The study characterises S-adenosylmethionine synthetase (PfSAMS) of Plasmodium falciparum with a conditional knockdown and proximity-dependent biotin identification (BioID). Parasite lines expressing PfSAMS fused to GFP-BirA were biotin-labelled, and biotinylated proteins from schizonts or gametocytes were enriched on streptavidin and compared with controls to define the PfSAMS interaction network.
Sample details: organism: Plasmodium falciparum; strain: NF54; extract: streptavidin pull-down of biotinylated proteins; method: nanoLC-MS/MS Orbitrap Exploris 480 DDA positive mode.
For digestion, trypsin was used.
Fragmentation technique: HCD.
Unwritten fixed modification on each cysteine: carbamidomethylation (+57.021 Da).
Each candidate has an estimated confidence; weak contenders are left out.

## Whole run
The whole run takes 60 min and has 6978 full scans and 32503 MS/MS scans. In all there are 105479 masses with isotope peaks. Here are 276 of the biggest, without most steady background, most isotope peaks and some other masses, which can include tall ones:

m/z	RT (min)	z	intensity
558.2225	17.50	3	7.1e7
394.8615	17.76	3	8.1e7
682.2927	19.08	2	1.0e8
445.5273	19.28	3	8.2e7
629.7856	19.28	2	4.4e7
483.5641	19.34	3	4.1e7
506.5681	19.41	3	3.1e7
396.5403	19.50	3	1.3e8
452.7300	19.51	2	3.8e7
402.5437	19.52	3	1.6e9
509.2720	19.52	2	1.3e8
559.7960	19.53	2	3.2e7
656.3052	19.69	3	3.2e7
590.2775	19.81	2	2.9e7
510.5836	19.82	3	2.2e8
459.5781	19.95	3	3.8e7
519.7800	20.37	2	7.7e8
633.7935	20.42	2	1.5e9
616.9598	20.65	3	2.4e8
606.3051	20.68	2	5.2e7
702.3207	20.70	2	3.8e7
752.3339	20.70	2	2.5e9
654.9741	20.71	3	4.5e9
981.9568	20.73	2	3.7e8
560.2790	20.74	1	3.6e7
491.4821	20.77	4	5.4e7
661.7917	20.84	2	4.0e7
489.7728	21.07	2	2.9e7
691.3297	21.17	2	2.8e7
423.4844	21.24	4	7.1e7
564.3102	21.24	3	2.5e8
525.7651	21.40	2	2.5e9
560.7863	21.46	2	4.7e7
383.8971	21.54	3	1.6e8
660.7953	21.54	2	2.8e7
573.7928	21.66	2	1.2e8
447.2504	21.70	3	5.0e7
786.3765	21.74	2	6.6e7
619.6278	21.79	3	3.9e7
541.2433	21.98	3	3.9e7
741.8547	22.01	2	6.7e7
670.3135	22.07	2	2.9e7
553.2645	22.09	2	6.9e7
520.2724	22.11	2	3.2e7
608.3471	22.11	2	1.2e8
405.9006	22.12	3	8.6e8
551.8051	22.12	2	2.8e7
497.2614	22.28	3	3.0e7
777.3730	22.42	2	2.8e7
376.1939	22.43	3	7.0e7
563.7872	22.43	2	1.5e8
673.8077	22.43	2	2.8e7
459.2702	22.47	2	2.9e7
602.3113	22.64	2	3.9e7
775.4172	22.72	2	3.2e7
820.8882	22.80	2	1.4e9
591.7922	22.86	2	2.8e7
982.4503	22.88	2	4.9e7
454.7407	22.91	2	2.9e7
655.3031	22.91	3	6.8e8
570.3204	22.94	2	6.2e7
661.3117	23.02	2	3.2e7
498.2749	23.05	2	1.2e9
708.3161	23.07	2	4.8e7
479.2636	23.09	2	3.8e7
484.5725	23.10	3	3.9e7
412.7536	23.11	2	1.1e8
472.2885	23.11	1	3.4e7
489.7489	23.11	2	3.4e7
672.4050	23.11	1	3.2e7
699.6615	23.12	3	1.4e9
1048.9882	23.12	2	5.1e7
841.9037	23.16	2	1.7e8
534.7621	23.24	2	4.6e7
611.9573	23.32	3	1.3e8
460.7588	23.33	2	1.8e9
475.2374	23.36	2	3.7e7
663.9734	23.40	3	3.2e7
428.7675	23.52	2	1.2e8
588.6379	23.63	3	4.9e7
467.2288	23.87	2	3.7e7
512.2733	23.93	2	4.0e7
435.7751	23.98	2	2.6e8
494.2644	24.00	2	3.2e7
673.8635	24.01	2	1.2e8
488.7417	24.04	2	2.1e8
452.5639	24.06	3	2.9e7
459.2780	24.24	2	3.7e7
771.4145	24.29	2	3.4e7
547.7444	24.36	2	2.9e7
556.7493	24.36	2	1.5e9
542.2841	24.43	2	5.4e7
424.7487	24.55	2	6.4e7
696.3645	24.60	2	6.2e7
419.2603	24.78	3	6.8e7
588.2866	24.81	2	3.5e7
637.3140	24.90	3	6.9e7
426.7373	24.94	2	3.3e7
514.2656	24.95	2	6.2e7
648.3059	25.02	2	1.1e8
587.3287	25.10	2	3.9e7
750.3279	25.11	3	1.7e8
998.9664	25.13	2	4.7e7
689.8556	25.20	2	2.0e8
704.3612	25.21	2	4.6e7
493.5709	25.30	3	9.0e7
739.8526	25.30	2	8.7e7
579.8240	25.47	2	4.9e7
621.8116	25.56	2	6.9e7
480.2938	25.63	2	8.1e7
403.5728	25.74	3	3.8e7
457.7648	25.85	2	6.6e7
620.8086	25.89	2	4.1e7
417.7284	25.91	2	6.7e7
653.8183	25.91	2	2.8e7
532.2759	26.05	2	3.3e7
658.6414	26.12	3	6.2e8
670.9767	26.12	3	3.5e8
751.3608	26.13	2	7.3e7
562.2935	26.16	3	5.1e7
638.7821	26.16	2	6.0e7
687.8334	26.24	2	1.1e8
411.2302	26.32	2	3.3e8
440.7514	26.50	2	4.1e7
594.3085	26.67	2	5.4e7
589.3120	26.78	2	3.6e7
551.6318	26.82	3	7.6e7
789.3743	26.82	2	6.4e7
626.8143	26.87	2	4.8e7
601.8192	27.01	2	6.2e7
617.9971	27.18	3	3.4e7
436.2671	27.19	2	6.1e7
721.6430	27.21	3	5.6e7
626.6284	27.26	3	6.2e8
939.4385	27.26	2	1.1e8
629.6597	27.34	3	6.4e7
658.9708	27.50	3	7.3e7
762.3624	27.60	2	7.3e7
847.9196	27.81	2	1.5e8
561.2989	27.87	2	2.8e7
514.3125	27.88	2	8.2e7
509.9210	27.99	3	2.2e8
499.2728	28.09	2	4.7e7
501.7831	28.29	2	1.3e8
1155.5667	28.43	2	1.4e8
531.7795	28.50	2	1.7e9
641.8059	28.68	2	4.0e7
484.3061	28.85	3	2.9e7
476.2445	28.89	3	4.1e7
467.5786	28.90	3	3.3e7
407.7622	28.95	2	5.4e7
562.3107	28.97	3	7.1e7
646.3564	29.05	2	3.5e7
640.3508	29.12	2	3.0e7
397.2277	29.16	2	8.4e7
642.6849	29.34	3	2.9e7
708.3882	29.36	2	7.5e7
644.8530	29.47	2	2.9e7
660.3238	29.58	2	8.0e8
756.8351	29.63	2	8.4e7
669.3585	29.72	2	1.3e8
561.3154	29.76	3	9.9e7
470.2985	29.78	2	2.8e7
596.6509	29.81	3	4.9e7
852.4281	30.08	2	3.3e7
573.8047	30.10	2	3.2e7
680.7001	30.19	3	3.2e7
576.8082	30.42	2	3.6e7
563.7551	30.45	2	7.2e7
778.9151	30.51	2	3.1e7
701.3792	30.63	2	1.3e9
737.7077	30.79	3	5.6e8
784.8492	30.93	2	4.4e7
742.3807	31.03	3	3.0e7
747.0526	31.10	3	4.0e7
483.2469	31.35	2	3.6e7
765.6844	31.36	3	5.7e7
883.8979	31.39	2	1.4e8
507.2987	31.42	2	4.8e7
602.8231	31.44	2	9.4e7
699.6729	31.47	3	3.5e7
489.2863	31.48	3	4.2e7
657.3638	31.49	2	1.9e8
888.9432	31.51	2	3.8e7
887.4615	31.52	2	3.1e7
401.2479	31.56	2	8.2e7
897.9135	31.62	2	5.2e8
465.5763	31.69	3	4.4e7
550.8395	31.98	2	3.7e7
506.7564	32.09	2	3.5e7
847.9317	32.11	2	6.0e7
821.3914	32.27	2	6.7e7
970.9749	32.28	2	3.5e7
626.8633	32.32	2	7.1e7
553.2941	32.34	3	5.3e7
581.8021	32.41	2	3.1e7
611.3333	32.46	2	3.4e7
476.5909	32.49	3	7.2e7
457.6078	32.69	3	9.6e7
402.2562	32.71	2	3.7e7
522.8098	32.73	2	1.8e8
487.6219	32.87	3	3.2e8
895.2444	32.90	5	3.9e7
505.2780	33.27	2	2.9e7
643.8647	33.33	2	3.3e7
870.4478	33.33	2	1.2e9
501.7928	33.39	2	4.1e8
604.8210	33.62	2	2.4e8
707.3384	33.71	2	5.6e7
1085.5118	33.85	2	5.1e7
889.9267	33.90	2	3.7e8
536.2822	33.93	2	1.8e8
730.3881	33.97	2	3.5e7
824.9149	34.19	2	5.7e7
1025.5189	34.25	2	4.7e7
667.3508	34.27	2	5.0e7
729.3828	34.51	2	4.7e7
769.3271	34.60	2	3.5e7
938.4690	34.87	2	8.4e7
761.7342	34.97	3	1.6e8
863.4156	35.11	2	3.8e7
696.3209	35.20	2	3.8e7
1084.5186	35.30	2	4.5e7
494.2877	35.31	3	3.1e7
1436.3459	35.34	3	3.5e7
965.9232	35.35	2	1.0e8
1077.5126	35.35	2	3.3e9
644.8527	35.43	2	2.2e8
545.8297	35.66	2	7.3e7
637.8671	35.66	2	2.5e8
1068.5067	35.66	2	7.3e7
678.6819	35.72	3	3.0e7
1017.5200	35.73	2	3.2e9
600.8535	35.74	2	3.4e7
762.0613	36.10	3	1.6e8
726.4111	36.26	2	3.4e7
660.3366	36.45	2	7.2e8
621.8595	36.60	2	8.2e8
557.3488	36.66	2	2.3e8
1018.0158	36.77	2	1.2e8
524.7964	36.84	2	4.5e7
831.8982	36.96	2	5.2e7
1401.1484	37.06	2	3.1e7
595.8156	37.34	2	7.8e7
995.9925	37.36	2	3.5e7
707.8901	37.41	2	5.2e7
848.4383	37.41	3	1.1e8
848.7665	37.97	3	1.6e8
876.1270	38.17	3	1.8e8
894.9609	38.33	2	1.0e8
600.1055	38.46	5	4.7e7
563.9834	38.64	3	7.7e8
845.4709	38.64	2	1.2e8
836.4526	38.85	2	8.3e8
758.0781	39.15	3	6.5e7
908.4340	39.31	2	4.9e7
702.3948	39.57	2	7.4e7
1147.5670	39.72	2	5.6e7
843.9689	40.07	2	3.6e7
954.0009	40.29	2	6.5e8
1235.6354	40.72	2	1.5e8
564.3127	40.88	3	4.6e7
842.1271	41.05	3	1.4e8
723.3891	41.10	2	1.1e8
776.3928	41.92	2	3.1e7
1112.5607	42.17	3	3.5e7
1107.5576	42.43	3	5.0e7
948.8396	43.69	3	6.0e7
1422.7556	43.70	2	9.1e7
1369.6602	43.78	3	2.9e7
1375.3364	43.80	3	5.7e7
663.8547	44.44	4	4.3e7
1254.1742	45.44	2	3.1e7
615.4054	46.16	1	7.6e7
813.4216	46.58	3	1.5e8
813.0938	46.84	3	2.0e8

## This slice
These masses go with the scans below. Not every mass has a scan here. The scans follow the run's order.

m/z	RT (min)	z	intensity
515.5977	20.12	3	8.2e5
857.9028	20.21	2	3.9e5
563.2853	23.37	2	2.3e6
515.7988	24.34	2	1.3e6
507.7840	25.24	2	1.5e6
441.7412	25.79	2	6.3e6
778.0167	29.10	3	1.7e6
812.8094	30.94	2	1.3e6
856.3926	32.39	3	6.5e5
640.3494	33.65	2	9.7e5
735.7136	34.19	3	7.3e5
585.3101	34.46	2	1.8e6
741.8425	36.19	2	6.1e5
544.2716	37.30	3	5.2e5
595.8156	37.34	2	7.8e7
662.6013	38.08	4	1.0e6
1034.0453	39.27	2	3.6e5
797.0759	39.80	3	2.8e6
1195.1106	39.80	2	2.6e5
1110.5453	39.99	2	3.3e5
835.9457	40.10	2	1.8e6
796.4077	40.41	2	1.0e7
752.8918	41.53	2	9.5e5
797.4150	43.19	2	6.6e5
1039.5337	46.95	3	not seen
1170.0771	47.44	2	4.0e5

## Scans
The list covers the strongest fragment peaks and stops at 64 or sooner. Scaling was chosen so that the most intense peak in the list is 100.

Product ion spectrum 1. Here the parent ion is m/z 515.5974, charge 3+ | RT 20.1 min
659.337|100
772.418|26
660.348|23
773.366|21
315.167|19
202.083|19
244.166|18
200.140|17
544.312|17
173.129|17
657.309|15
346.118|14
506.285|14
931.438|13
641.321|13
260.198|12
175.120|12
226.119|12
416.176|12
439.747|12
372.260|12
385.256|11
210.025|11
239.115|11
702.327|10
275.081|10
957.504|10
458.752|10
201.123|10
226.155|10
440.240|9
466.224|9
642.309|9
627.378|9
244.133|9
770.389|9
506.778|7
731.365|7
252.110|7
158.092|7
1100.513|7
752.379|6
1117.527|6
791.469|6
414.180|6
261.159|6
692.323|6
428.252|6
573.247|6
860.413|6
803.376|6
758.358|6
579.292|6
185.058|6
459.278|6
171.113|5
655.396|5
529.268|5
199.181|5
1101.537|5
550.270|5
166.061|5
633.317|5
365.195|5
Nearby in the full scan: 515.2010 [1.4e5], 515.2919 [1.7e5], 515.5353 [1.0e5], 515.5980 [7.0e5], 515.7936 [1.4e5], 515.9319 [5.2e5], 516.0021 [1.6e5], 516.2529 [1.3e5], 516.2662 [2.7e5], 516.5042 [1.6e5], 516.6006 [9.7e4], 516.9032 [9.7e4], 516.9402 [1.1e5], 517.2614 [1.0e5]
Likeliest peptide: ISNICNAIN[Deamidated]GDKPK (secure)
Labelled peaks:
- a2, 173.129
- b2, 201.123
- int. SN, 202.083
- y2-H2O, 226.155
- y2, 244.166
- int. CN, 275.081
- b3, 315.167
- int. CNA, 346.118
- y3, 372.260
- int. N[Deamidated]GDK, 416.176
- b4, 428.252
- y5, 544.312
- y10-H2O 2+, 550.270
- y6-H2O, 641.321
- y6-NH3, 642.309
- y6, 659.337
- b6, 702.327
- y7, 772.418
- b7, 773.366
- y9, 957.504
- y10-NH3, 1100.513
- y10, 1117.527

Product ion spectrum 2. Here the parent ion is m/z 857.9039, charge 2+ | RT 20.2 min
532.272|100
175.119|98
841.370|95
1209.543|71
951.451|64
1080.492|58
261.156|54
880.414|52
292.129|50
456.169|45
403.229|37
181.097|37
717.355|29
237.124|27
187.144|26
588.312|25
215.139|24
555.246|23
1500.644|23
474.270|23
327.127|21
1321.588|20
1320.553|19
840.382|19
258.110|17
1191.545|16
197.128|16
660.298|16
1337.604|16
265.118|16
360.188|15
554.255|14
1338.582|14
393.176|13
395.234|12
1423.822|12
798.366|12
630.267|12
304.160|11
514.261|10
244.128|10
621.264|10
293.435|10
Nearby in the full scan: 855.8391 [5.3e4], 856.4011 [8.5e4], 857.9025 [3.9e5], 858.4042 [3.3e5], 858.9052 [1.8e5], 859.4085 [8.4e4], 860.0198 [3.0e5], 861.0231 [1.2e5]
Likeliest peptide: LTYQEEAYENNVNK (secure)
Labelled peaks:
- a2, 187.144
- b2-H2O, 197.128
- b2, 215.139
- int. TY-CO, 237.124
- y2-NH3, 244.128
- int. QE, 258.110
- y2, 261.156
- int. TY, 265.118
- int. YQ, 292.129
- b3-H2O, 360.188
- int. TYQ, 393.176
- y4, 474.270
- y5, 588.312
- y11-H2O 2+, 660.298
- y6, 717.355
- y7, 880.414
- y8, 951.451
- y9, 1080.492
- y10-H2O, 1191.545
- y10, 1209.543
- y11-NH3, 1320.553
- y11, 1337.604
- y12, 1500.644

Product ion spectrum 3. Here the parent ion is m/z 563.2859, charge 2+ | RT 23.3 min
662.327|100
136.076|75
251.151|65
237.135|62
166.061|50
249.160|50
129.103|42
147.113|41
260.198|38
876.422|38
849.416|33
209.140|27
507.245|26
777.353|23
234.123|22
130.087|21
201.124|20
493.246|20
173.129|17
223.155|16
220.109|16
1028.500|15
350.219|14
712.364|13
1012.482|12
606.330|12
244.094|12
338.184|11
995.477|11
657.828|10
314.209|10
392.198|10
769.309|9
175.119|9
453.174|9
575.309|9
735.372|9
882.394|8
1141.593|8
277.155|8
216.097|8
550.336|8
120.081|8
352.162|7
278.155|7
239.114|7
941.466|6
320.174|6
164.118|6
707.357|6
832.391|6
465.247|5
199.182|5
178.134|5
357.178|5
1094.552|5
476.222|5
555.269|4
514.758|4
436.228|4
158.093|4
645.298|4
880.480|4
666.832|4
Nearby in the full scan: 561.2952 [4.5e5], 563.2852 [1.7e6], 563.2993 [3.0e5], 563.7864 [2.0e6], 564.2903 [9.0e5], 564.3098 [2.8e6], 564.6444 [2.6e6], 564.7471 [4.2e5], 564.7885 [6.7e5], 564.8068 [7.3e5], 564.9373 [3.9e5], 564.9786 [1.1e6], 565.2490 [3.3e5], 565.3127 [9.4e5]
Likeliest peptide: LYNEITNMK (secure)
Labelled peaks:
- y1-H2O, 129.103
- y1-NH3, 130.087
- immonium Y, 136.076
- y1, 147.113
- a2, 249.160
- b2, 277.155
- y2, 278.155
- int. NEI, 357.178
- y3, 392.198
- y4-NH3, 476.222
- y4, 493.246
- y5, 606.330
- y6, 735.372
- y7-NH3, 832.391
- y7, 849.416
- y8, 1012.482

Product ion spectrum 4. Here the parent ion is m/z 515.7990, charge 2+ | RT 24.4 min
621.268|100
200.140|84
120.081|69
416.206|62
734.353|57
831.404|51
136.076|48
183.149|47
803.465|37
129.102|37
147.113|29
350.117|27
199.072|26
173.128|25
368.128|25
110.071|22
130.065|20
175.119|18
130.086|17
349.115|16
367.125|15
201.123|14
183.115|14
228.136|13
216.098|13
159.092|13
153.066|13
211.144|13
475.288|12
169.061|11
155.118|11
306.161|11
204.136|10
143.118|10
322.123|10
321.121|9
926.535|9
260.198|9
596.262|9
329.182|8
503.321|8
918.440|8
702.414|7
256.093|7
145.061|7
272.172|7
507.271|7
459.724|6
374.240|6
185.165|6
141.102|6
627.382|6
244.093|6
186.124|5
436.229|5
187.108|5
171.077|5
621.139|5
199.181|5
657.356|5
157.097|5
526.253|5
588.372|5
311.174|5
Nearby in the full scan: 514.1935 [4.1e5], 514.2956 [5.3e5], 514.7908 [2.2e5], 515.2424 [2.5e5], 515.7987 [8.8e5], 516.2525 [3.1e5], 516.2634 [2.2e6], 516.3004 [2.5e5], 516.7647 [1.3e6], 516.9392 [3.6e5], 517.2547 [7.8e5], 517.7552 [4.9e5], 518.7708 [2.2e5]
Likeliest peptide: NITNITNIK (secure)
Labelled peaks:
- y1-H2O, 129.102
- y1-NH3, 130.086
- y1, 147.113
- a2, 200.140
- b2, 228.136
- y2, 260.198
- b3-H2O, 311.174
- b3, 329.182
- y3, 374.240
- y4, 475.288
- y5, 588.372
- b6, 657.356
- y6, 702.414
- y7, 803.465

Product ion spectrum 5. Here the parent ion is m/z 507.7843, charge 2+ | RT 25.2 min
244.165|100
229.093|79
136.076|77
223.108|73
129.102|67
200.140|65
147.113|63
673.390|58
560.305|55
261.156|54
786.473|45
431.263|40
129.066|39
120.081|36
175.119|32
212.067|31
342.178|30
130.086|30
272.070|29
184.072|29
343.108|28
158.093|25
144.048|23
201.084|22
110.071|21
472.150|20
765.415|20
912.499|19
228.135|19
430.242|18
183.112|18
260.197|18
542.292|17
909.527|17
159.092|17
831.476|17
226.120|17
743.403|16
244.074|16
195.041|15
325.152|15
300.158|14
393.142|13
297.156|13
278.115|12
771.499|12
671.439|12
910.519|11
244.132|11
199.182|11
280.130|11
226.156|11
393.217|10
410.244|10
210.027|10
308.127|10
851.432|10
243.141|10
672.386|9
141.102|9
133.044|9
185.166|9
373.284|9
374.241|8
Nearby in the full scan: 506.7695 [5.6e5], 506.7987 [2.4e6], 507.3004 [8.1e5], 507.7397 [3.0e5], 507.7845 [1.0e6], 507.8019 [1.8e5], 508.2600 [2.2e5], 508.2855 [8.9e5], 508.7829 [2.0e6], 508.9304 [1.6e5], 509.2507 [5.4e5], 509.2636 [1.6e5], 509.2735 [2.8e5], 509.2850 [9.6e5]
Likeliest peptide: NNLLEGINK (secure)
Labelled peaks:
- y1-H2O, 129.102
- y1-NH3, 130.086
- y1, 147.113
- b2-NH3, 212.067
- b2, 229.093
- y2-NH3, 244.132
- y2, 261.156
- int. LEG, 300.158
- b3-NH3, 325.152
- b3, 342.178
- y3, 374.241
- y4, 431.263
- y5-H2O, 542.292
- y5, 560.305
- y6, 673.390
- y7, 786.473
- b8-NH3, 851.432

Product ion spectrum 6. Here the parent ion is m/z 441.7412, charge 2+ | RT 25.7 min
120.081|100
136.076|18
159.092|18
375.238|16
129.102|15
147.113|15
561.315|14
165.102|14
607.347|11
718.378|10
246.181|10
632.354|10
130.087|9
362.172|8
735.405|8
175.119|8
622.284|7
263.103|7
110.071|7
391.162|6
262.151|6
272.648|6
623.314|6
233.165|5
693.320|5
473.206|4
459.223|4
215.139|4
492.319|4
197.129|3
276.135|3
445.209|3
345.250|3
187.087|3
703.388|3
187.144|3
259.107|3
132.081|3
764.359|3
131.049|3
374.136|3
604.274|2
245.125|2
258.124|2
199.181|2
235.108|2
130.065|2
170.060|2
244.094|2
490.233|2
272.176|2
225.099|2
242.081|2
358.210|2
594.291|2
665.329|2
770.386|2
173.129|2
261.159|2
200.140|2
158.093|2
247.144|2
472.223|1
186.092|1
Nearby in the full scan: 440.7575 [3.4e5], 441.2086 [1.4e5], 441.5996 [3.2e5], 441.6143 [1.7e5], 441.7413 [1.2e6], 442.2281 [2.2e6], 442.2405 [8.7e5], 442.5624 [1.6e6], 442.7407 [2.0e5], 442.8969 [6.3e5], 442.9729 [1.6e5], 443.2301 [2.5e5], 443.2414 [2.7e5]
Likeliest peptide: FQDFVVK (secure)
Labelled peaks:
- immonium F, 120.081
- y1-H2O, 129.102
- y1-NH3, 130.087
- y1, 147.113
- int. DF-CO, 235.108
- int. QD, 244.094
- y2, 246.181
- int. FV, 247.144
- b2-H2O, 258.124
- b2-NH3, 259.107
- int. DF, 263.103
- b2, 276.135
- y3, 345.250
- int. DFV, 362.172
- b3-NH3, 374.136
- b3, 391.162
- int. QDFV, 490.233
- y4, 492.319
- y5, 607.347
- y6-NH3, 718.378
- y6, 735.405
Looks chimeric with: KADGSYAAWLSR, 3+, precursor 442.23. Ions: y1 175.119, b2 200.140, y2 262.151, y3 375.238, b5 459.223, y4 561.315, b6 622.284, y5 632.354, b7 693.320, y6 703.388, b8 764.359

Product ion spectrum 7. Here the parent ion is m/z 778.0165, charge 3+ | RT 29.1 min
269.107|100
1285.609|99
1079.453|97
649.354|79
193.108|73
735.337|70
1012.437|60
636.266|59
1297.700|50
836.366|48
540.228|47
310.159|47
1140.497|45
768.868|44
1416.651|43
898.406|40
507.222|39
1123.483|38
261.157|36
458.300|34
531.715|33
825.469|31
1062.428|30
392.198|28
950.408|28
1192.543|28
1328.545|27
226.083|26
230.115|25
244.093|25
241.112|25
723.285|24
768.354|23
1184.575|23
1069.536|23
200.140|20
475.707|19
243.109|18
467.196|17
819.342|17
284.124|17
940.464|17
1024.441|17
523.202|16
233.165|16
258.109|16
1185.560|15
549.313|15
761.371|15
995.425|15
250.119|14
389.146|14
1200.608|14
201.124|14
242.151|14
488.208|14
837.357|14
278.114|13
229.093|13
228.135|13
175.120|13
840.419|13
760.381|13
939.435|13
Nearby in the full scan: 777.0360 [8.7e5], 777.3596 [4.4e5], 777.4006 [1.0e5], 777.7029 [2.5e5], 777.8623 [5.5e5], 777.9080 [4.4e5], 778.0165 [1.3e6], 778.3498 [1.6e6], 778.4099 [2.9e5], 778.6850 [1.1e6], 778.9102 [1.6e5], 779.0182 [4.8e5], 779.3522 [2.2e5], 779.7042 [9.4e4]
Likeliest peptide: NNNEHNINEIQNYVEDMNK (secure)
Labelled peaks:
- int. NI-CO, 200.140
- int. NE-H2O, 226.083
- int. NI, 228.135
- b2, 229.093
- int. IQ, 242.151
- int. QN, 243.109
- int. NE, 244.093
- int. NY-CO, 250.119
- y2, 261.157
- int. NY, 278.114
- y3, 392.198
- b8-NH3 2+, 467.196
- b8 2+, 475.707
- y4, 507.222
- b9-NH3 2+, 531.715
- b9 2+, 540.228
- y5, 636.266
- b6, 723.285
- y6, 735.337
- b7-NH3, 819.342
- b7, 836.366
- y7, 898.406
- b8, 950.408
- y8-NH3, 995.425
- y8, 1012.437
- b9-NH3, 1062.428
- b9, 1079.453
- y9-NH3, 1123.483
- y9, 1140.497
- b10, 1192.543
Looks chimeric with: HMTDEDYILFNR, 2+, precursor 777.36. Ions: y1 175.120, b2 269.107, y4 549.313, y6 825.469, y8 1069.536, y10 1285.609, y11 1416.651

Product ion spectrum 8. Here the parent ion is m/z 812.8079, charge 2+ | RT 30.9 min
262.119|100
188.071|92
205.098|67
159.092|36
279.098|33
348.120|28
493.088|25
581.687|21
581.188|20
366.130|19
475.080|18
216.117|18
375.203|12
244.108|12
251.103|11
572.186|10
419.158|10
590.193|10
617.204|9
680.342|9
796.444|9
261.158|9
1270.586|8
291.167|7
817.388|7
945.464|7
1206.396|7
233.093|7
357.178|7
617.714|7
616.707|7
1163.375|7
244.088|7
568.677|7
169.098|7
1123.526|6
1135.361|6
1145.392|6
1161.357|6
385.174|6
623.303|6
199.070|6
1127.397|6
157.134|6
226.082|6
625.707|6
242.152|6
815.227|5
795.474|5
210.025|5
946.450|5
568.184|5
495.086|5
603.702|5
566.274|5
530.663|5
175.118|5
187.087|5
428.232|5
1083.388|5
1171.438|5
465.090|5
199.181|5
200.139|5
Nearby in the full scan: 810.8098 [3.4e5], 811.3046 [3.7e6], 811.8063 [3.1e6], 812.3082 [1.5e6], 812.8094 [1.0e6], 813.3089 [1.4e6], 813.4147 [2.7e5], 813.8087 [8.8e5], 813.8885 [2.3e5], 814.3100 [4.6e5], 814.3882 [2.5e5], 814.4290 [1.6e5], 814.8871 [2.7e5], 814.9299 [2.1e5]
Likeliest peptide: no confident match

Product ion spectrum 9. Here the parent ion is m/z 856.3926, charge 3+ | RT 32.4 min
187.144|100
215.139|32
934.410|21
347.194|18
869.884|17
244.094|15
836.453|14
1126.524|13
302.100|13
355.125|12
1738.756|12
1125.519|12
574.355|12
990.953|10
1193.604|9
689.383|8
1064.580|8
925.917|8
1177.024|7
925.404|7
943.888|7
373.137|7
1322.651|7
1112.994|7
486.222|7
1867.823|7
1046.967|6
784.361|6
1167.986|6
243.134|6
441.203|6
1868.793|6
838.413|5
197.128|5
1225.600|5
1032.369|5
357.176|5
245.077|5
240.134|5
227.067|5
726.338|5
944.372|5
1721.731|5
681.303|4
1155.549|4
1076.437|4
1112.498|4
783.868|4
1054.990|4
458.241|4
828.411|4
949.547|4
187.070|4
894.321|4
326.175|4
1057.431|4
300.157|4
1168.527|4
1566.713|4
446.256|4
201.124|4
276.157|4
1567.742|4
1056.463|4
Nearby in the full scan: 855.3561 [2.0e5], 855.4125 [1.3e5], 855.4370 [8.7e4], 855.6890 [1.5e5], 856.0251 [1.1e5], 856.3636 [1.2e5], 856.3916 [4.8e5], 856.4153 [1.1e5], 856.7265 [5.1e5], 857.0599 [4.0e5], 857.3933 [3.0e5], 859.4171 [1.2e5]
Likeliest peptide: TLEDQLEGDDEEEDIFDKVAEK (secure)
Labelled peaks:
- int. EG, 187.070
- a2, 187.144
- b2-H2O, 197.128
- b2, 215.139
- int. ED-H2O, 227.067
- int. LE, 243.134
- int. DQ, 244.094
- int. ED, 245.077
- y2, 276.157
- int. LEG, 300.157
- int. EGD, 302.100
- b3-H2O, 326.175
- y3, 347.194
- int. EDQ-H2O, 355.125
- int. DQL, 357.176
- int. EDQ, 373.137
- b4-H2O, 441.203
- y4, 446.256
- int. LEDQ, 486.222
- y5, 574.355
- y6, 689.383
- y12 2+, 726.338
- y13 2+, 783.868
- y7, 836.453
- y15 2+, 869.884
- y16-H2O 2+, 925.404
- y16 2+, 934.410
- y8, 949.547
- y17 2+, 990.953
- y18 2+, 1054.990
- y9, 1064.580
- y19 2+, 1112.498
- y19 2+ isotope, 1112.994
- y20-H2O 2+, 1167.986
- y20 2+, 1177.024
- y10, 1193.604
- y11, 1322.651
- y13, 1566.713
- y15-NH3, 1721.731
- y15, 1738.756
- y16, 1867.823

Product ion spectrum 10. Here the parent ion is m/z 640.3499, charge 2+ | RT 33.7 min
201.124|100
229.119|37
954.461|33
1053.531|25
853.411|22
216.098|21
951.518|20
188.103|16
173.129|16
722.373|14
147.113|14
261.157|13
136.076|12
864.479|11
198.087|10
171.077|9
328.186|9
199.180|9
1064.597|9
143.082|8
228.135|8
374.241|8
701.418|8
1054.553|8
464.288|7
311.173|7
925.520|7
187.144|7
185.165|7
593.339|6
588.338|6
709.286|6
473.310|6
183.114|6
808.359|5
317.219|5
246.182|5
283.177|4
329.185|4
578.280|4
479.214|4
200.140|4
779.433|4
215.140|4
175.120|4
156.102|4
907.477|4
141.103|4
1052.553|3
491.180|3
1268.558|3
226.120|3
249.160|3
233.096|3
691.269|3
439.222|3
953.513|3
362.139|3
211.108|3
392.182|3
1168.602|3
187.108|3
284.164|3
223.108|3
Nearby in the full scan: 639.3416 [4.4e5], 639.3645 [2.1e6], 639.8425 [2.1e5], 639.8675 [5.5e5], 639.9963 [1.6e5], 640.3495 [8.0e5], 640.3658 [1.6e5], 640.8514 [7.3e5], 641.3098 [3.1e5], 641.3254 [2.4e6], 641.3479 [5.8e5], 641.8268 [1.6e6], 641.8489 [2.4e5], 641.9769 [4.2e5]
Likeliest peptide: NTLSYLDVLNK (secure)
Labelled peaks:
- immonium Y, 136.076
- y1, 147.113
- a2, 188.103
- b2-H2O, 198.087
- b2, 216.098
- y2, 261.157
- b3-H2O, 311.173
- b3, 329.185
- y3, 374.241
- int. YLD, 392.182
- y4, 473.310
- int. SYLD, 479.214
- y5, 588.338
- y6, 701.418
- y7, 864.479
- y8, 951.518
- y9, 1064.597
Looks chimeric with: DIVTMEEFAVK, 2+, precursor 641.33. Ions: b2 229.119, y2 246.182, y3 317.219, b3 328.186, y4 464.288, y6 722.373, y7 853.411, y8 954.461, y9 1053.531

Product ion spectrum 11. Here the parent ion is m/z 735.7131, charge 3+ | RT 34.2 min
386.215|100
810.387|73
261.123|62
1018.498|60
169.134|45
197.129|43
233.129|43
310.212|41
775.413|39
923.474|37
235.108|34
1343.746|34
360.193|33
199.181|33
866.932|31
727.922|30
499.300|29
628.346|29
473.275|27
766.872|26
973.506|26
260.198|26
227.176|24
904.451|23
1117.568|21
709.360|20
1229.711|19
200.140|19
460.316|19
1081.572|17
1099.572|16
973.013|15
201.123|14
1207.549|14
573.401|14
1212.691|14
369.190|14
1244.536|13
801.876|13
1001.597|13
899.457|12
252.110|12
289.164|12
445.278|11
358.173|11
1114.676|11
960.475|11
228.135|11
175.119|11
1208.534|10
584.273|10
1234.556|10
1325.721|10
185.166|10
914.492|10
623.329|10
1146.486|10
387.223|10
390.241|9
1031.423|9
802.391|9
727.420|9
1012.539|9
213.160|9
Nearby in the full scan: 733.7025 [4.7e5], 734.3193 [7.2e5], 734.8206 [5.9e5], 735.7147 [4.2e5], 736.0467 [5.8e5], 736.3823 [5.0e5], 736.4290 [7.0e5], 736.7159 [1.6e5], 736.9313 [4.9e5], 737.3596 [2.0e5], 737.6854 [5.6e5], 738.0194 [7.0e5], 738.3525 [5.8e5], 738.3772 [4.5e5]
Likeliest peptide: YPVLLSN[Deamidated]GDKVNEFEIPGGR (secure)
Labelled peaks:
- int. PV-CO, 169.134
- y1, 175.119
- int. VL-CO, 185.166
- int. PV, 197.129
- int. LL-CO, 199.181
- int. LS, 201.123
- int. VL, 213.160
- int. LL, 227.176
- a2, 233.129
- b2, 261.123
- y3, 289.164
- int. PVL, 310.212
- b3, 360.193
- y4-NH3, 369.190
- y4, 386.215
- b4, 473.275
- y5, 499.300
- y11 2+, 623.329
- y6, 628.346
- y13 2+, 709.360
- y14 2+, 766.872
- y7, 775.413
- y15-NH3 2+, 801.876
- y15 2+, 810.387
- y16 2+, 866.932
- y8, 904.451
- y17 2+, 923.474
- b9, 960.475
- y18 2+, 973.013
- y19-H2O 2+, 1012.539
- y9, 1018.498
- y10-H2O, 1099.572
- y10, 1117.568

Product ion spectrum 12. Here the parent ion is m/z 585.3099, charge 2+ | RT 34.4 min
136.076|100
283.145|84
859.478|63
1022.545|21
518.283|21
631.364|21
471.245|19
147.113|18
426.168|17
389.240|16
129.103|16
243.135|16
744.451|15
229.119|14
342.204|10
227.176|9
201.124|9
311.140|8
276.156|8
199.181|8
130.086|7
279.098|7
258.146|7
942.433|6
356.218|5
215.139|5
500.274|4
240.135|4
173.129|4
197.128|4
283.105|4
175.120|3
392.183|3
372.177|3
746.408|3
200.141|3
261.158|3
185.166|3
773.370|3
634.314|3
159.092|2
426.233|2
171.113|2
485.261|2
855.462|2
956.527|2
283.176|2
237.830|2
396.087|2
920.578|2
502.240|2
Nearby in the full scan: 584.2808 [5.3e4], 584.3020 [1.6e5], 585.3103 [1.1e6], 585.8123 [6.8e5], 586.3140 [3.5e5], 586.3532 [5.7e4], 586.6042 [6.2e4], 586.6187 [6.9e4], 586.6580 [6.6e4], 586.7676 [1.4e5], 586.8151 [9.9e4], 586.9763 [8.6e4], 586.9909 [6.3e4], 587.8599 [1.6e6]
Likeliest peptide: FYDLIELEK (secure)
Labelled peaks:
- y1-H2O, 129.103
- y1-NH3, 130.086
- immonium Y, 136.076
- y1, 147.113
- int. LI-CO, 199.181
- int. DL-CO, 201.124
- int. IE-CO, 215.139
- int. LI, 227.176
- int. DL, 229.119
- int. IE, 243.135
- y2-H2O, 258.146
- y2, 276.156
- int. YD, 279.098
- a2, 283.145
- b2, 311.140
- int. DLI, 342.204
- int. LIE, 356.218
- int. ELE, 372.177
- y3, 389.240
- int. YDL, 392.183
- b3, 426.168
- int. DLIE, 471.245
- int. IELE, 485.261
- y4-H2O, 500.274
- y4, 518.283
- y5, 631.364
- y6, 744.451
- y7, 859.478
- y8, 1022.545

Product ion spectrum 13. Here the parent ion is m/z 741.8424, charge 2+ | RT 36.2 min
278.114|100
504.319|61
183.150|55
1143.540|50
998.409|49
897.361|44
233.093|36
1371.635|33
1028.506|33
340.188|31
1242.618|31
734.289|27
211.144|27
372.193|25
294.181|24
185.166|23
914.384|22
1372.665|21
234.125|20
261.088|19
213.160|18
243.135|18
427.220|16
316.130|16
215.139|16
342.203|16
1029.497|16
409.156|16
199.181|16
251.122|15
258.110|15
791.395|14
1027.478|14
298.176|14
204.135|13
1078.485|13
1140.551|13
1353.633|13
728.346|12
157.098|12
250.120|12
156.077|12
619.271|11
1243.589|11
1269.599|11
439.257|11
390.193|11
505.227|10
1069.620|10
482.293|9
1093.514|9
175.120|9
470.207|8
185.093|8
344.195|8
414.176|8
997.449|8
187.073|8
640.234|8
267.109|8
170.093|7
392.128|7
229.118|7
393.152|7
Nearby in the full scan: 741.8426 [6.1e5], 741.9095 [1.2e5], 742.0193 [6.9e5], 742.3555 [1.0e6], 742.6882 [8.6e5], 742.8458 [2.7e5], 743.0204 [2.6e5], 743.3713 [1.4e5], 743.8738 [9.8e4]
Likeliest peptide: [Gln->pyro-Glu]-QFLLTYDNDADGK (secure)
Labelled peaks:
- y2, 204.135
- a3, 344.195
- b3, 372.193
- y5, 505.227
- y6, 619.271
- y7, 734.289
- y8, 897.361
- y9, 998.409
- y12-H2O, 1353.633
- y12, 1371.635

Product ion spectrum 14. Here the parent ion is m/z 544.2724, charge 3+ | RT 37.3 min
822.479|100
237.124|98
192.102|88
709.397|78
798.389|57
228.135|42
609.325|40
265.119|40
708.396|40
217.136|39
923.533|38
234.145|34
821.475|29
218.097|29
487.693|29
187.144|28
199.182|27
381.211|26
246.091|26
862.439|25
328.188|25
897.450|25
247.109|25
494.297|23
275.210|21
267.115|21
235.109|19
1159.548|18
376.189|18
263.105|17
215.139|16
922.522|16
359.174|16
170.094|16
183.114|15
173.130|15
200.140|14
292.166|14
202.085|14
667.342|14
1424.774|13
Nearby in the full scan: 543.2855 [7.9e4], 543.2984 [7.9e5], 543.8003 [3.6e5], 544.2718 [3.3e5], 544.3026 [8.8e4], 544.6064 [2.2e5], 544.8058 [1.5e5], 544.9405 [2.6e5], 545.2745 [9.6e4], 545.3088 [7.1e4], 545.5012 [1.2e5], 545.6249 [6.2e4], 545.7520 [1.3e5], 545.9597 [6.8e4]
Likeliest peptide: INMLDFVMNDYKK (secure)
Labelled peaks:
- a2, 200.140
- b2, 228.135
- y2, 275.210
- b3, 359.174
- y5, 667.342
- y6, 798.389
- y7, 897.450
- y9, 1159.548
Looks chimeric with: YTIVDLFSK, 2+, precursor 543.30. Ions: y2 234.145, b2 265.119, y3 381.211, y4 494.297, y5 609.325, y6 708.396, y7 821.475, y8 922.522

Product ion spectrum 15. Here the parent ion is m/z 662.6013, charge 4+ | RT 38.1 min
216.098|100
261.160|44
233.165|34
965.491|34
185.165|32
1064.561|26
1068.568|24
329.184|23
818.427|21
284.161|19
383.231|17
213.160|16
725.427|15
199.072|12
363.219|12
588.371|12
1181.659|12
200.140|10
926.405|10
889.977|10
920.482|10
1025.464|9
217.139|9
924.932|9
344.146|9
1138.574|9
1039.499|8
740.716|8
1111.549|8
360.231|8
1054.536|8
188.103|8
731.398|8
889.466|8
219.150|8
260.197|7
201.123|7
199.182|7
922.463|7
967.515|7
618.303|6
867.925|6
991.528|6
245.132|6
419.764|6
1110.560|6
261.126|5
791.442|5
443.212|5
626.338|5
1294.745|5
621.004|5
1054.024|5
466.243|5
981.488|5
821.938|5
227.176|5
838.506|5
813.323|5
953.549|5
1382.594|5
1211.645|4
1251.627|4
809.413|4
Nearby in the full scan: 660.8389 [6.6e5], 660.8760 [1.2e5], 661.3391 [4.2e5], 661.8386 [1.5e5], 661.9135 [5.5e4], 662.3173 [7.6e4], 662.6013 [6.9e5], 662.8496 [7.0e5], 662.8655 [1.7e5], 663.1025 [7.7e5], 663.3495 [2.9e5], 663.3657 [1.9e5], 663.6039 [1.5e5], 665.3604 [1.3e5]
Likeliest peptide: TNIVLDDVHTNMLIDDIHTNILK (secure)
Labelled peaks:
- a2, 188.103
- b2-NH3, 199.072
- b2, 216.098
- y2, 260.197
- b3, 329.184
- int. LDD, 344.146
- y6 2+, 363.219
- y7 2+, 419.764
- int. VLDD, 443.212
- int. IHTN, 466.243
- y5, 588.371
- y16 3+, 626.338
- y6, 725.427
- y19 3+, 740.716
- y7, 838.506
- y15 2+, 889.466
- y8, 953.549
- y18 2+, 1054.024
- y9, 1068.568
- y19 2+, 1110.560
- y10, 1181.659
- y11, 1294.745

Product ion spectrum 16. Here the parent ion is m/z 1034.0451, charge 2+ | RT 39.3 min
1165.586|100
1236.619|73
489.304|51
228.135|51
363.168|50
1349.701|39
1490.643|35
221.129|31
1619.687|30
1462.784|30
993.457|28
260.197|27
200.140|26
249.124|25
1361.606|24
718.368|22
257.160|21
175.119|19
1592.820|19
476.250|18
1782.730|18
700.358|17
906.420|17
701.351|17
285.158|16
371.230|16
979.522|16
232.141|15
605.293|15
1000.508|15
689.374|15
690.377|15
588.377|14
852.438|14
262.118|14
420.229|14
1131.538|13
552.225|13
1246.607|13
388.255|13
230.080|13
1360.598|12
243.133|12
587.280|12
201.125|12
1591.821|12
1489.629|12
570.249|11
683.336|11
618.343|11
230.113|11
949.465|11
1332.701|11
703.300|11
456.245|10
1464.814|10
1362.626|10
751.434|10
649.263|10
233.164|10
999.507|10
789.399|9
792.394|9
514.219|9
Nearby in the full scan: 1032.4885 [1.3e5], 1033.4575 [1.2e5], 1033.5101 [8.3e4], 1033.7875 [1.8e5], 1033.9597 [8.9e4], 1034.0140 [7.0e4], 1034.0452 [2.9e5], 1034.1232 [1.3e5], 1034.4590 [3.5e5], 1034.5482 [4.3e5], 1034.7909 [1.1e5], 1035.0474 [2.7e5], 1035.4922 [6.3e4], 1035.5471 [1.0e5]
Likeliest peptide: TFNIELLAGENNYVTQLK (secure)
Labelled peaks:
- int. NI-CO, 200.140
- int. VT, 201.125
- a2, 221.129
- int. NI, 228.135
- int. TQ, 230.113
- int. IE, 243.133
- b2, 249.124
- y2, 260.197
- int. FN, 262.118
- b3, 363.168
- y3-NH3, 371.230
- y3, 388.255
- b4, 476.250
- y4, 489.304
- b5-H2O, 587.280
- y5, 588.377
- b5, 605.293
- a6, 690.377
- b6-H2O, 700.358
- b6-NH3, 701.351
- b6, 718.368
- y6, 751.434
- y8, 979.522
- y10, 1165.586
- y11, 1236.619
- y12, 1349.701
- y13, 1462.784
- y14, 1591.821
- y14 isotope, 1592.820

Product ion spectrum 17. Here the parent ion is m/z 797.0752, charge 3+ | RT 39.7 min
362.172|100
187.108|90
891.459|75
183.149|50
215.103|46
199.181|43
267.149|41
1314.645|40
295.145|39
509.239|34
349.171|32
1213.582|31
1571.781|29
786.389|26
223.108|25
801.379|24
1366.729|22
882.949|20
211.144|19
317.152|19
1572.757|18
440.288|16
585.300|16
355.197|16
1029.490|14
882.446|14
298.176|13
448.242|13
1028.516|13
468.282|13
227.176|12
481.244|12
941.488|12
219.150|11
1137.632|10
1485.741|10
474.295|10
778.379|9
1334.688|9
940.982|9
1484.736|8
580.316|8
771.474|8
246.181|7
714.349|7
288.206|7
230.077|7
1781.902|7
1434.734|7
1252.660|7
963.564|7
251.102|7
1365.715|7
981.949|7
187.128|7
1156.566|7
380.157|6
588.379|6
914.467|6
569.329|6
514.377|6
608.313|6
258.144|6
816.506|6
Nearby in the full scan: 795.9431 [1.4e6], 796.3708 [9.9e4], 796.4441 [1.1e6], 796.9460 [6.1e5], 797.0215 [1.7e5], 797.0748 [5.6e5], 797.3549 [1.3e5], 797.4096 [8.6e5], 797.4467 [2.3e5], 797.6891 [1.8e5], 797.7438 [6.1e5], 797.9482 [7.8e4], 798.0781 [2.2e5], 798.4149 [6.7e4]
Likeliest peptide: DVFFVPISGLTGQNLSEHVSDK (secure)
Labelled peaks:
- int. PI-CO, 183.149
- a2, 187.108
- int. PI, 211.144
- b2, 215.103
- int. ISG, 258.144
- int. FF-CO, 267.149
- int. FF, 295.145
- int. PIS, 298.176
- y3, 349.171
- int. PISG, 355.197
- b3, 362.172
- y4, 448.242
- int. PISGL, 468.282
- a4, 481.244
- b4, 509.239
- int. PISGLT, 569.329
- a5, 580.316
- y5, 585.300
- b5, 608.313
- y6, 714.349
- y15 2+, 786.389
- y7, 801.379
- y17-H2O 2+, 882.446
- y17-NH3 2+, 882.949
- y17 2+, 891.459
- y8, 914.467
- y18 2+, 940.982
- y18 2+ isotope, 941.488
- y9, 1028.516
- y10, 1156.566
- y11, 1213.582
- y12, 1314.645
- y14, 1484.736
- y14 isotope, 1485.741
- y15, 1571.781
- y17, 1781.902

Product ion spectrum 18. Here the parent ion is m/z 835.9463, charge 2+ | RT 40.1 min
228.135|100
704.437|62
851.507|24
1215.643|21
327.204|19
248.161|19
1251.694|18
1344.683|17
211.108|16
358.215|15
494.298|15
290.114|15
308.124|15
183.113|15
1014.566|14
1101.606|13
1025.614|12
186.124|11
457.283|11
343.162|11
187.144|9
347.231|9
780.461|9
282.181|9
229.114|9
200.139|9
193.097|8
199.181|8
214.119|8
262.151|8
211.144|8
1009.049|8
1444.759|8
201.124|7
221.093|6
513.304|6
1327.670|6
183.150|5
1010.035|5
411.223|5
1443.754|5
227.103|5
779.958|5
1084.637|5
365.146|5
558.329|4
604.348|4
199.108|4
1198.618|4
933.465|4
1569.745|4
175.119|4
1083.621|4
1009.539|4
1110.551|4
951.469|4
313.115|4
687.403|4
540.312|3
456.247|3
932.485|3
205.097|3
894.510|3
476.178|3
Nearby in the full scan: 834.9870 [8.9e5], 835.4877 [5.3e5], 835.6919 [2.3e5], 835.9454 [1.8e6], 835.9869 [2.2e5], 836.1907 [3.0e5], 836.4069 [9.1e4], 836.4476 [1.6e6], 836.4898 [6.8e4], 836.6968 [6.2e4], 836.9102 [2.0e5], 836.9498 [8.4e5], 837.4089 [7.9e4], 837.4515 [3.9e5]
Likeliest peptide: LNVENSYFPLFVTK (secure)
Labelled peaks:
- int. VT-H2O, 183.113
- int. PL-CO, 183.150
- int. NV-CO, 186.124
- a2, 200.139
- int. VT, 201.124
- b2-NH3, 211.108
- int. PL, 211.144
- int. NV, 214.119
- b2, 228.135
- y2, 248.161
- b3, 327.204
- int. NVE, 343.162
- y3, 347.231
- int. FPL, 358.215
- int. NSY, 365.146
- b4, 456.247
- int. PLFV, 457.283
- y4, 494.298
- int. PLFVT, 558.329
- y6-NH3, 687.403
- y6, 704.437
- y7, 851.507
- y8, 1014.566
- y9, 1101.606
- y10-NH3, 1198.618
- y10, 1215.643
- y11-NH3, 1327.670
- y11, 1344.683
- y12, 1443.754
- y12 isotope, 1444.759

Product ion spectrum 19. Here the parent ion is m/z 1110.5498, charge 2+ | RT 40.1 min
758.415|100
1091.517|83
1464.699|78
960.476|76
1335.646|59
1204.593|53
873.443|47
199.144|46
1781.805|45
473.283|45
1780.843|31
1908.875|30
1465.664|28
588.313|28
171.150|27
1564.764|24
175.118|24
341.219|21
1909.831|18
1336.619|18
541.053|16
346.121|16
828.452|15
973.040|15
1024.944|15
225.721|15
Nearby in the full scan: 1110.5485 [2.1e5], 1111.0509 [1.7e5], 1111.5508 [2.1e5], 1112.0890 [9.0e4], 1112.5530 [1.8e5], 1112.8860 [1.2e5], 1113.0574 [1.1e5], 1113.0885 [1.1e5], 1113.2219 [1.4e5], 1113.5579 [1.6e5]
Likeliest peptide: VVLGAGCVEMLMSN[Deamidated]AVDNLAR (secure)
Labelled peaks:
- a2, 171.150
- y1, 175.118
- b2, 199.144
- int. VLGA, 341.219
- int. GAGC, 346.121
- y4, 473.283
- y5, 588.313
- y7, 758.415
- y8, 873.443
- y9, 960.476
- y10, 1091.517
- y11, 1204.593
- y12, 1335.646
- y13, 1464.699
- y18, 1908.875

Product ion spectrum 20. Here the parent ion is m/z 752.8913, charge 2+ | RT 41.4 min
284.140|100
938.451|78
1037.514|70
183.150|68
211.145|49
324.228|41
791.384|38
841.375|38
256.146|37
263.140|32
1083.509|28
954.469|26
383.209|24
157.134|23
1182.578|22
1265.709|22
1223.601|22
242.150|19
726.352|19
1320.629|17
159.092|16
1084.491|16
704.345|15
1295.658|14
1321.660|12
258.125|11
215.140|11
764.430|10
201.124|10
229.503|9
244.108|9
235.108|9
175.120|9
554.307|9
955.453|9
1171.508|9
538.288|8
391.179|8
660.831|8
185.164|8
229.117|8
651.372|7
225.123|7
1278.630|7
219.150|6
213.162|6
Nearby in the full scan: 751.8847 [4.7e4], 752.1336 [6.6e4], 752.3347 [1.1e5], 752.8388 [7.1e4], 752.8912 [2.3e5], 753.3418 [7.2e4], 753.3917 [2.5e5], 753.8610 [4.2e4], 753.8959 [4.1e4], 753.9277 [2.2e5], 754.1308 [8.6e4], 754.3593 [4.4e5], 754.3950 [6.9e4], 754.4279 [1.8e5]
Likeliest peptide: AIPWVFSWTQNR (secure)
Labelled peaks:
- a2, 157.134
- immonium W, 159.092
- y1, 175.120
- int. PWV, 383.209
- y10 2+, 660.831
- y5, 704.345
- y6, 791.384
- y7, 938.451
- y8, 1037.514
- y9, 1223.601

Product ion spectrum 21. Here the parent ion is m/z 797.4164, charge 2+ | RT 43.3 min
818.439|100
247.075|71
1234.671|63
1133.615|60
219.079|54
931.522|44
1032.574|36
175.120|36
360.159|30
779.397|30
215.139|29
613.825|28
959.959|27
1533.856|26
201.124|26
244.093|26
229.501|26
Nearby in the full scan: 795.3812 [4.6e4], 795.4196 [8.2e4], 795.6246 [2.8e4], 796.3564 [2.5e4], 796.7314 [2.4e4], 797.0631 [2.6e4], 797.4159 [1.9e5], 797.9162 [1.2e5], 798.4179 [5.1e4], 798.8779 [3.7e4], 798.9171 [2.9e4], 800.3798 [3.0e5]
Likeliest peptide: DMLTTTISTVLNER (secure)
Labelled peaks:
- y1, 175.120
- int. IS, 201.124
- int. LT, 215.139
- a2, 219.079
- int. NE, 244.093
- b2, 247.075
- b3, 360.159
- y7, 818.439
- y8, 931.522
- y9, 1032.574
- y10, 1133.615
- y11, 1234.671

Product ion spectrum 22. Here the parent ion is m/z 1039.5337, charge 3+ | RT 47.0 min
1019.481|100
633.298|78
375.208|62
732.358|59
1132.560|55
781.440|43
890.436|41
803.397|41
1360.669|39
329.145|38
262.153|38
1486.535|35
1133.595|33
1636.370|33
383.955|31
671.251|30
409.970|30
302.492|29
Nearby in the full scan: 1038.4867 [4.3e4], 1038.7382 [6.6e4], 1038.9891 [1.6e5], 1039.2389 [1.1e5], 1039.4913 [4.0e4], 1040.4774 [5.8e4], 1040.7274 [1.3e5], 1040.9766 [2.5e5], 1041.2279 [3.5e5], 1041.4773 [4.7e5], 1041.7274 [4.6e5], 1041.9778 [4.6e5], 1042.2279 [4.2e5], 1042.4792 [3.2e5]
Likeliest peptide: NVHALFVLN[Deamidated]GFSSQLQDIISNTNIDPMK (uncertain)
Labelled peaks:
- y3, 375.208
- b7, 781.440
- y9, 1019.481
- y10, 1132.560
- y12, 1360.669

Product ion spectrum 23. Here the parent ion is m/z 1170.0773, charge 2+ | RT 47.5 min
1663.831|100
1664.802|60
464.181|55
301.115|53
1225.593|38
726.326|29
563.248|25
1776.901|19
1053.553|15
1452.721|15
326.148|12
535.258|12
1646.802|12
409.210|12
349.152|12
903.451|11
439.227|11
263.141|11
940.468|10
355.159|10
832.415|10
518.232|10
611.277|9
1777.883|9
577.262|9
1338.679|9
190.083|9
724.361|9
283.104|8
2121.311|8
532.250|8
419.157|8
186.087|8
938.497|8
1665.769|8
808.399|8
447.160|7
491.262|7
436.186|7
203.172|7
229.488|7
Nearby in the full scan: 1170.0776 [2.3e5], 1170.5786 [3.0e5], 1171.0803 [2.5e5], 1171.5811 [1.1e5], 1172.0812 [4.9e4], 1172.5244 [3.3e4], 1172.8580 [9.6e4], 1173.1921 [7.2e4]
Likeliest peptide: DGQYVLPNNIGDITIWMFDK (secure)
Labelled peaks:
- int. GQ, 186.087
- int. YV, 263.141
- b3-H2O, 283.104
- b3, 301.115
- int. PNN, 326.148
- int. GQY, 349.152
- y3, 409.210
- a4, 436.186
- b4-NH3, 447.160
- b4, 464.181
- b5, 563.248
- int. PNNIGD, 611.277
- y5, 726.326
- y14 2+, 832.415
- y16 2+, 938.497
- y7, 940.468
- y8, 1053.553
- y10, 1225.593
- y11, 1338.679
- y12, 1452.721
- y14-NH3, 1646.802
- y14, 1663.831
- y15, 1776.901

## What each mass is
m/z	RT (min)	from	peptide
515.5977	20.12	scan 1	ISNICNAIN[Deamidated]GDKPK
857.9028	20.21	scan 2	LTYQEEAYENNVNK
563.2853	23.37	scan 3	LYNEITNMK
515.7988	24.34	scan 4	NITNITNIK
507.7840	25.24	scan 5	NNLLEGINK
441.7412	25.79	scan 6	FQDFVVK
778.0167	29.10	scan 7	NNNEHNINEIQNYVEDMNK
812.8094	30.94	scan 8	unknown
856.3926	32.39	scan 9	TLEDQLEGDDEEEDIFDKVAEK
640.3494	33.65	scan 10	NTLSYLDVLNK
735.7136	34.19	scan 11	YPVLLSN[Deamidated]GDKVNEFEIPGGR
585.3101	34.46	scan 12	FYDLIELEK
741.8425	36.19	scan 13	[Gln->pyro-Glu]-QFLLTYDNDADGK
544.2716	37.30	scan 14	INMLDFVMNDYKK
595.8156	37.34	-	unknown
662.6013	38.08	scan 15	TNIVLDDVHTNMLIDDIHTNILK
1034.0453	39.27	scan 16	TFNIELLAGENNYVTQLK
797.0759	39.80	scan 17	DVFFVPISGLTGQNLSEHVSDK
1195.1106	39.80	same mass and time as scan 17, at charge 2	DVFFVPISGLTGQNLSEHVSDK
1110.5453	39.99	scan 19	VVLGAGCVEMLMSN[Deamidated]AVDNLAR
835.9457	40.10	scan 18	LNVENSYFPLFVTK
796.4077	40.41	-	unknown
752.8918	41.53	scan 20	AIPWVFSWTQNR
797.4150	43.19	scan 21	DMLTTTISTVLNER
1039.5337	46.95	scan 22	NVHALFVLN[Deamidated]GFSSQLQDIISNTNIDPMK (uncertain)
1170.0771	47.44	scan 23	DGQYVLPNNIGDITIWMFDK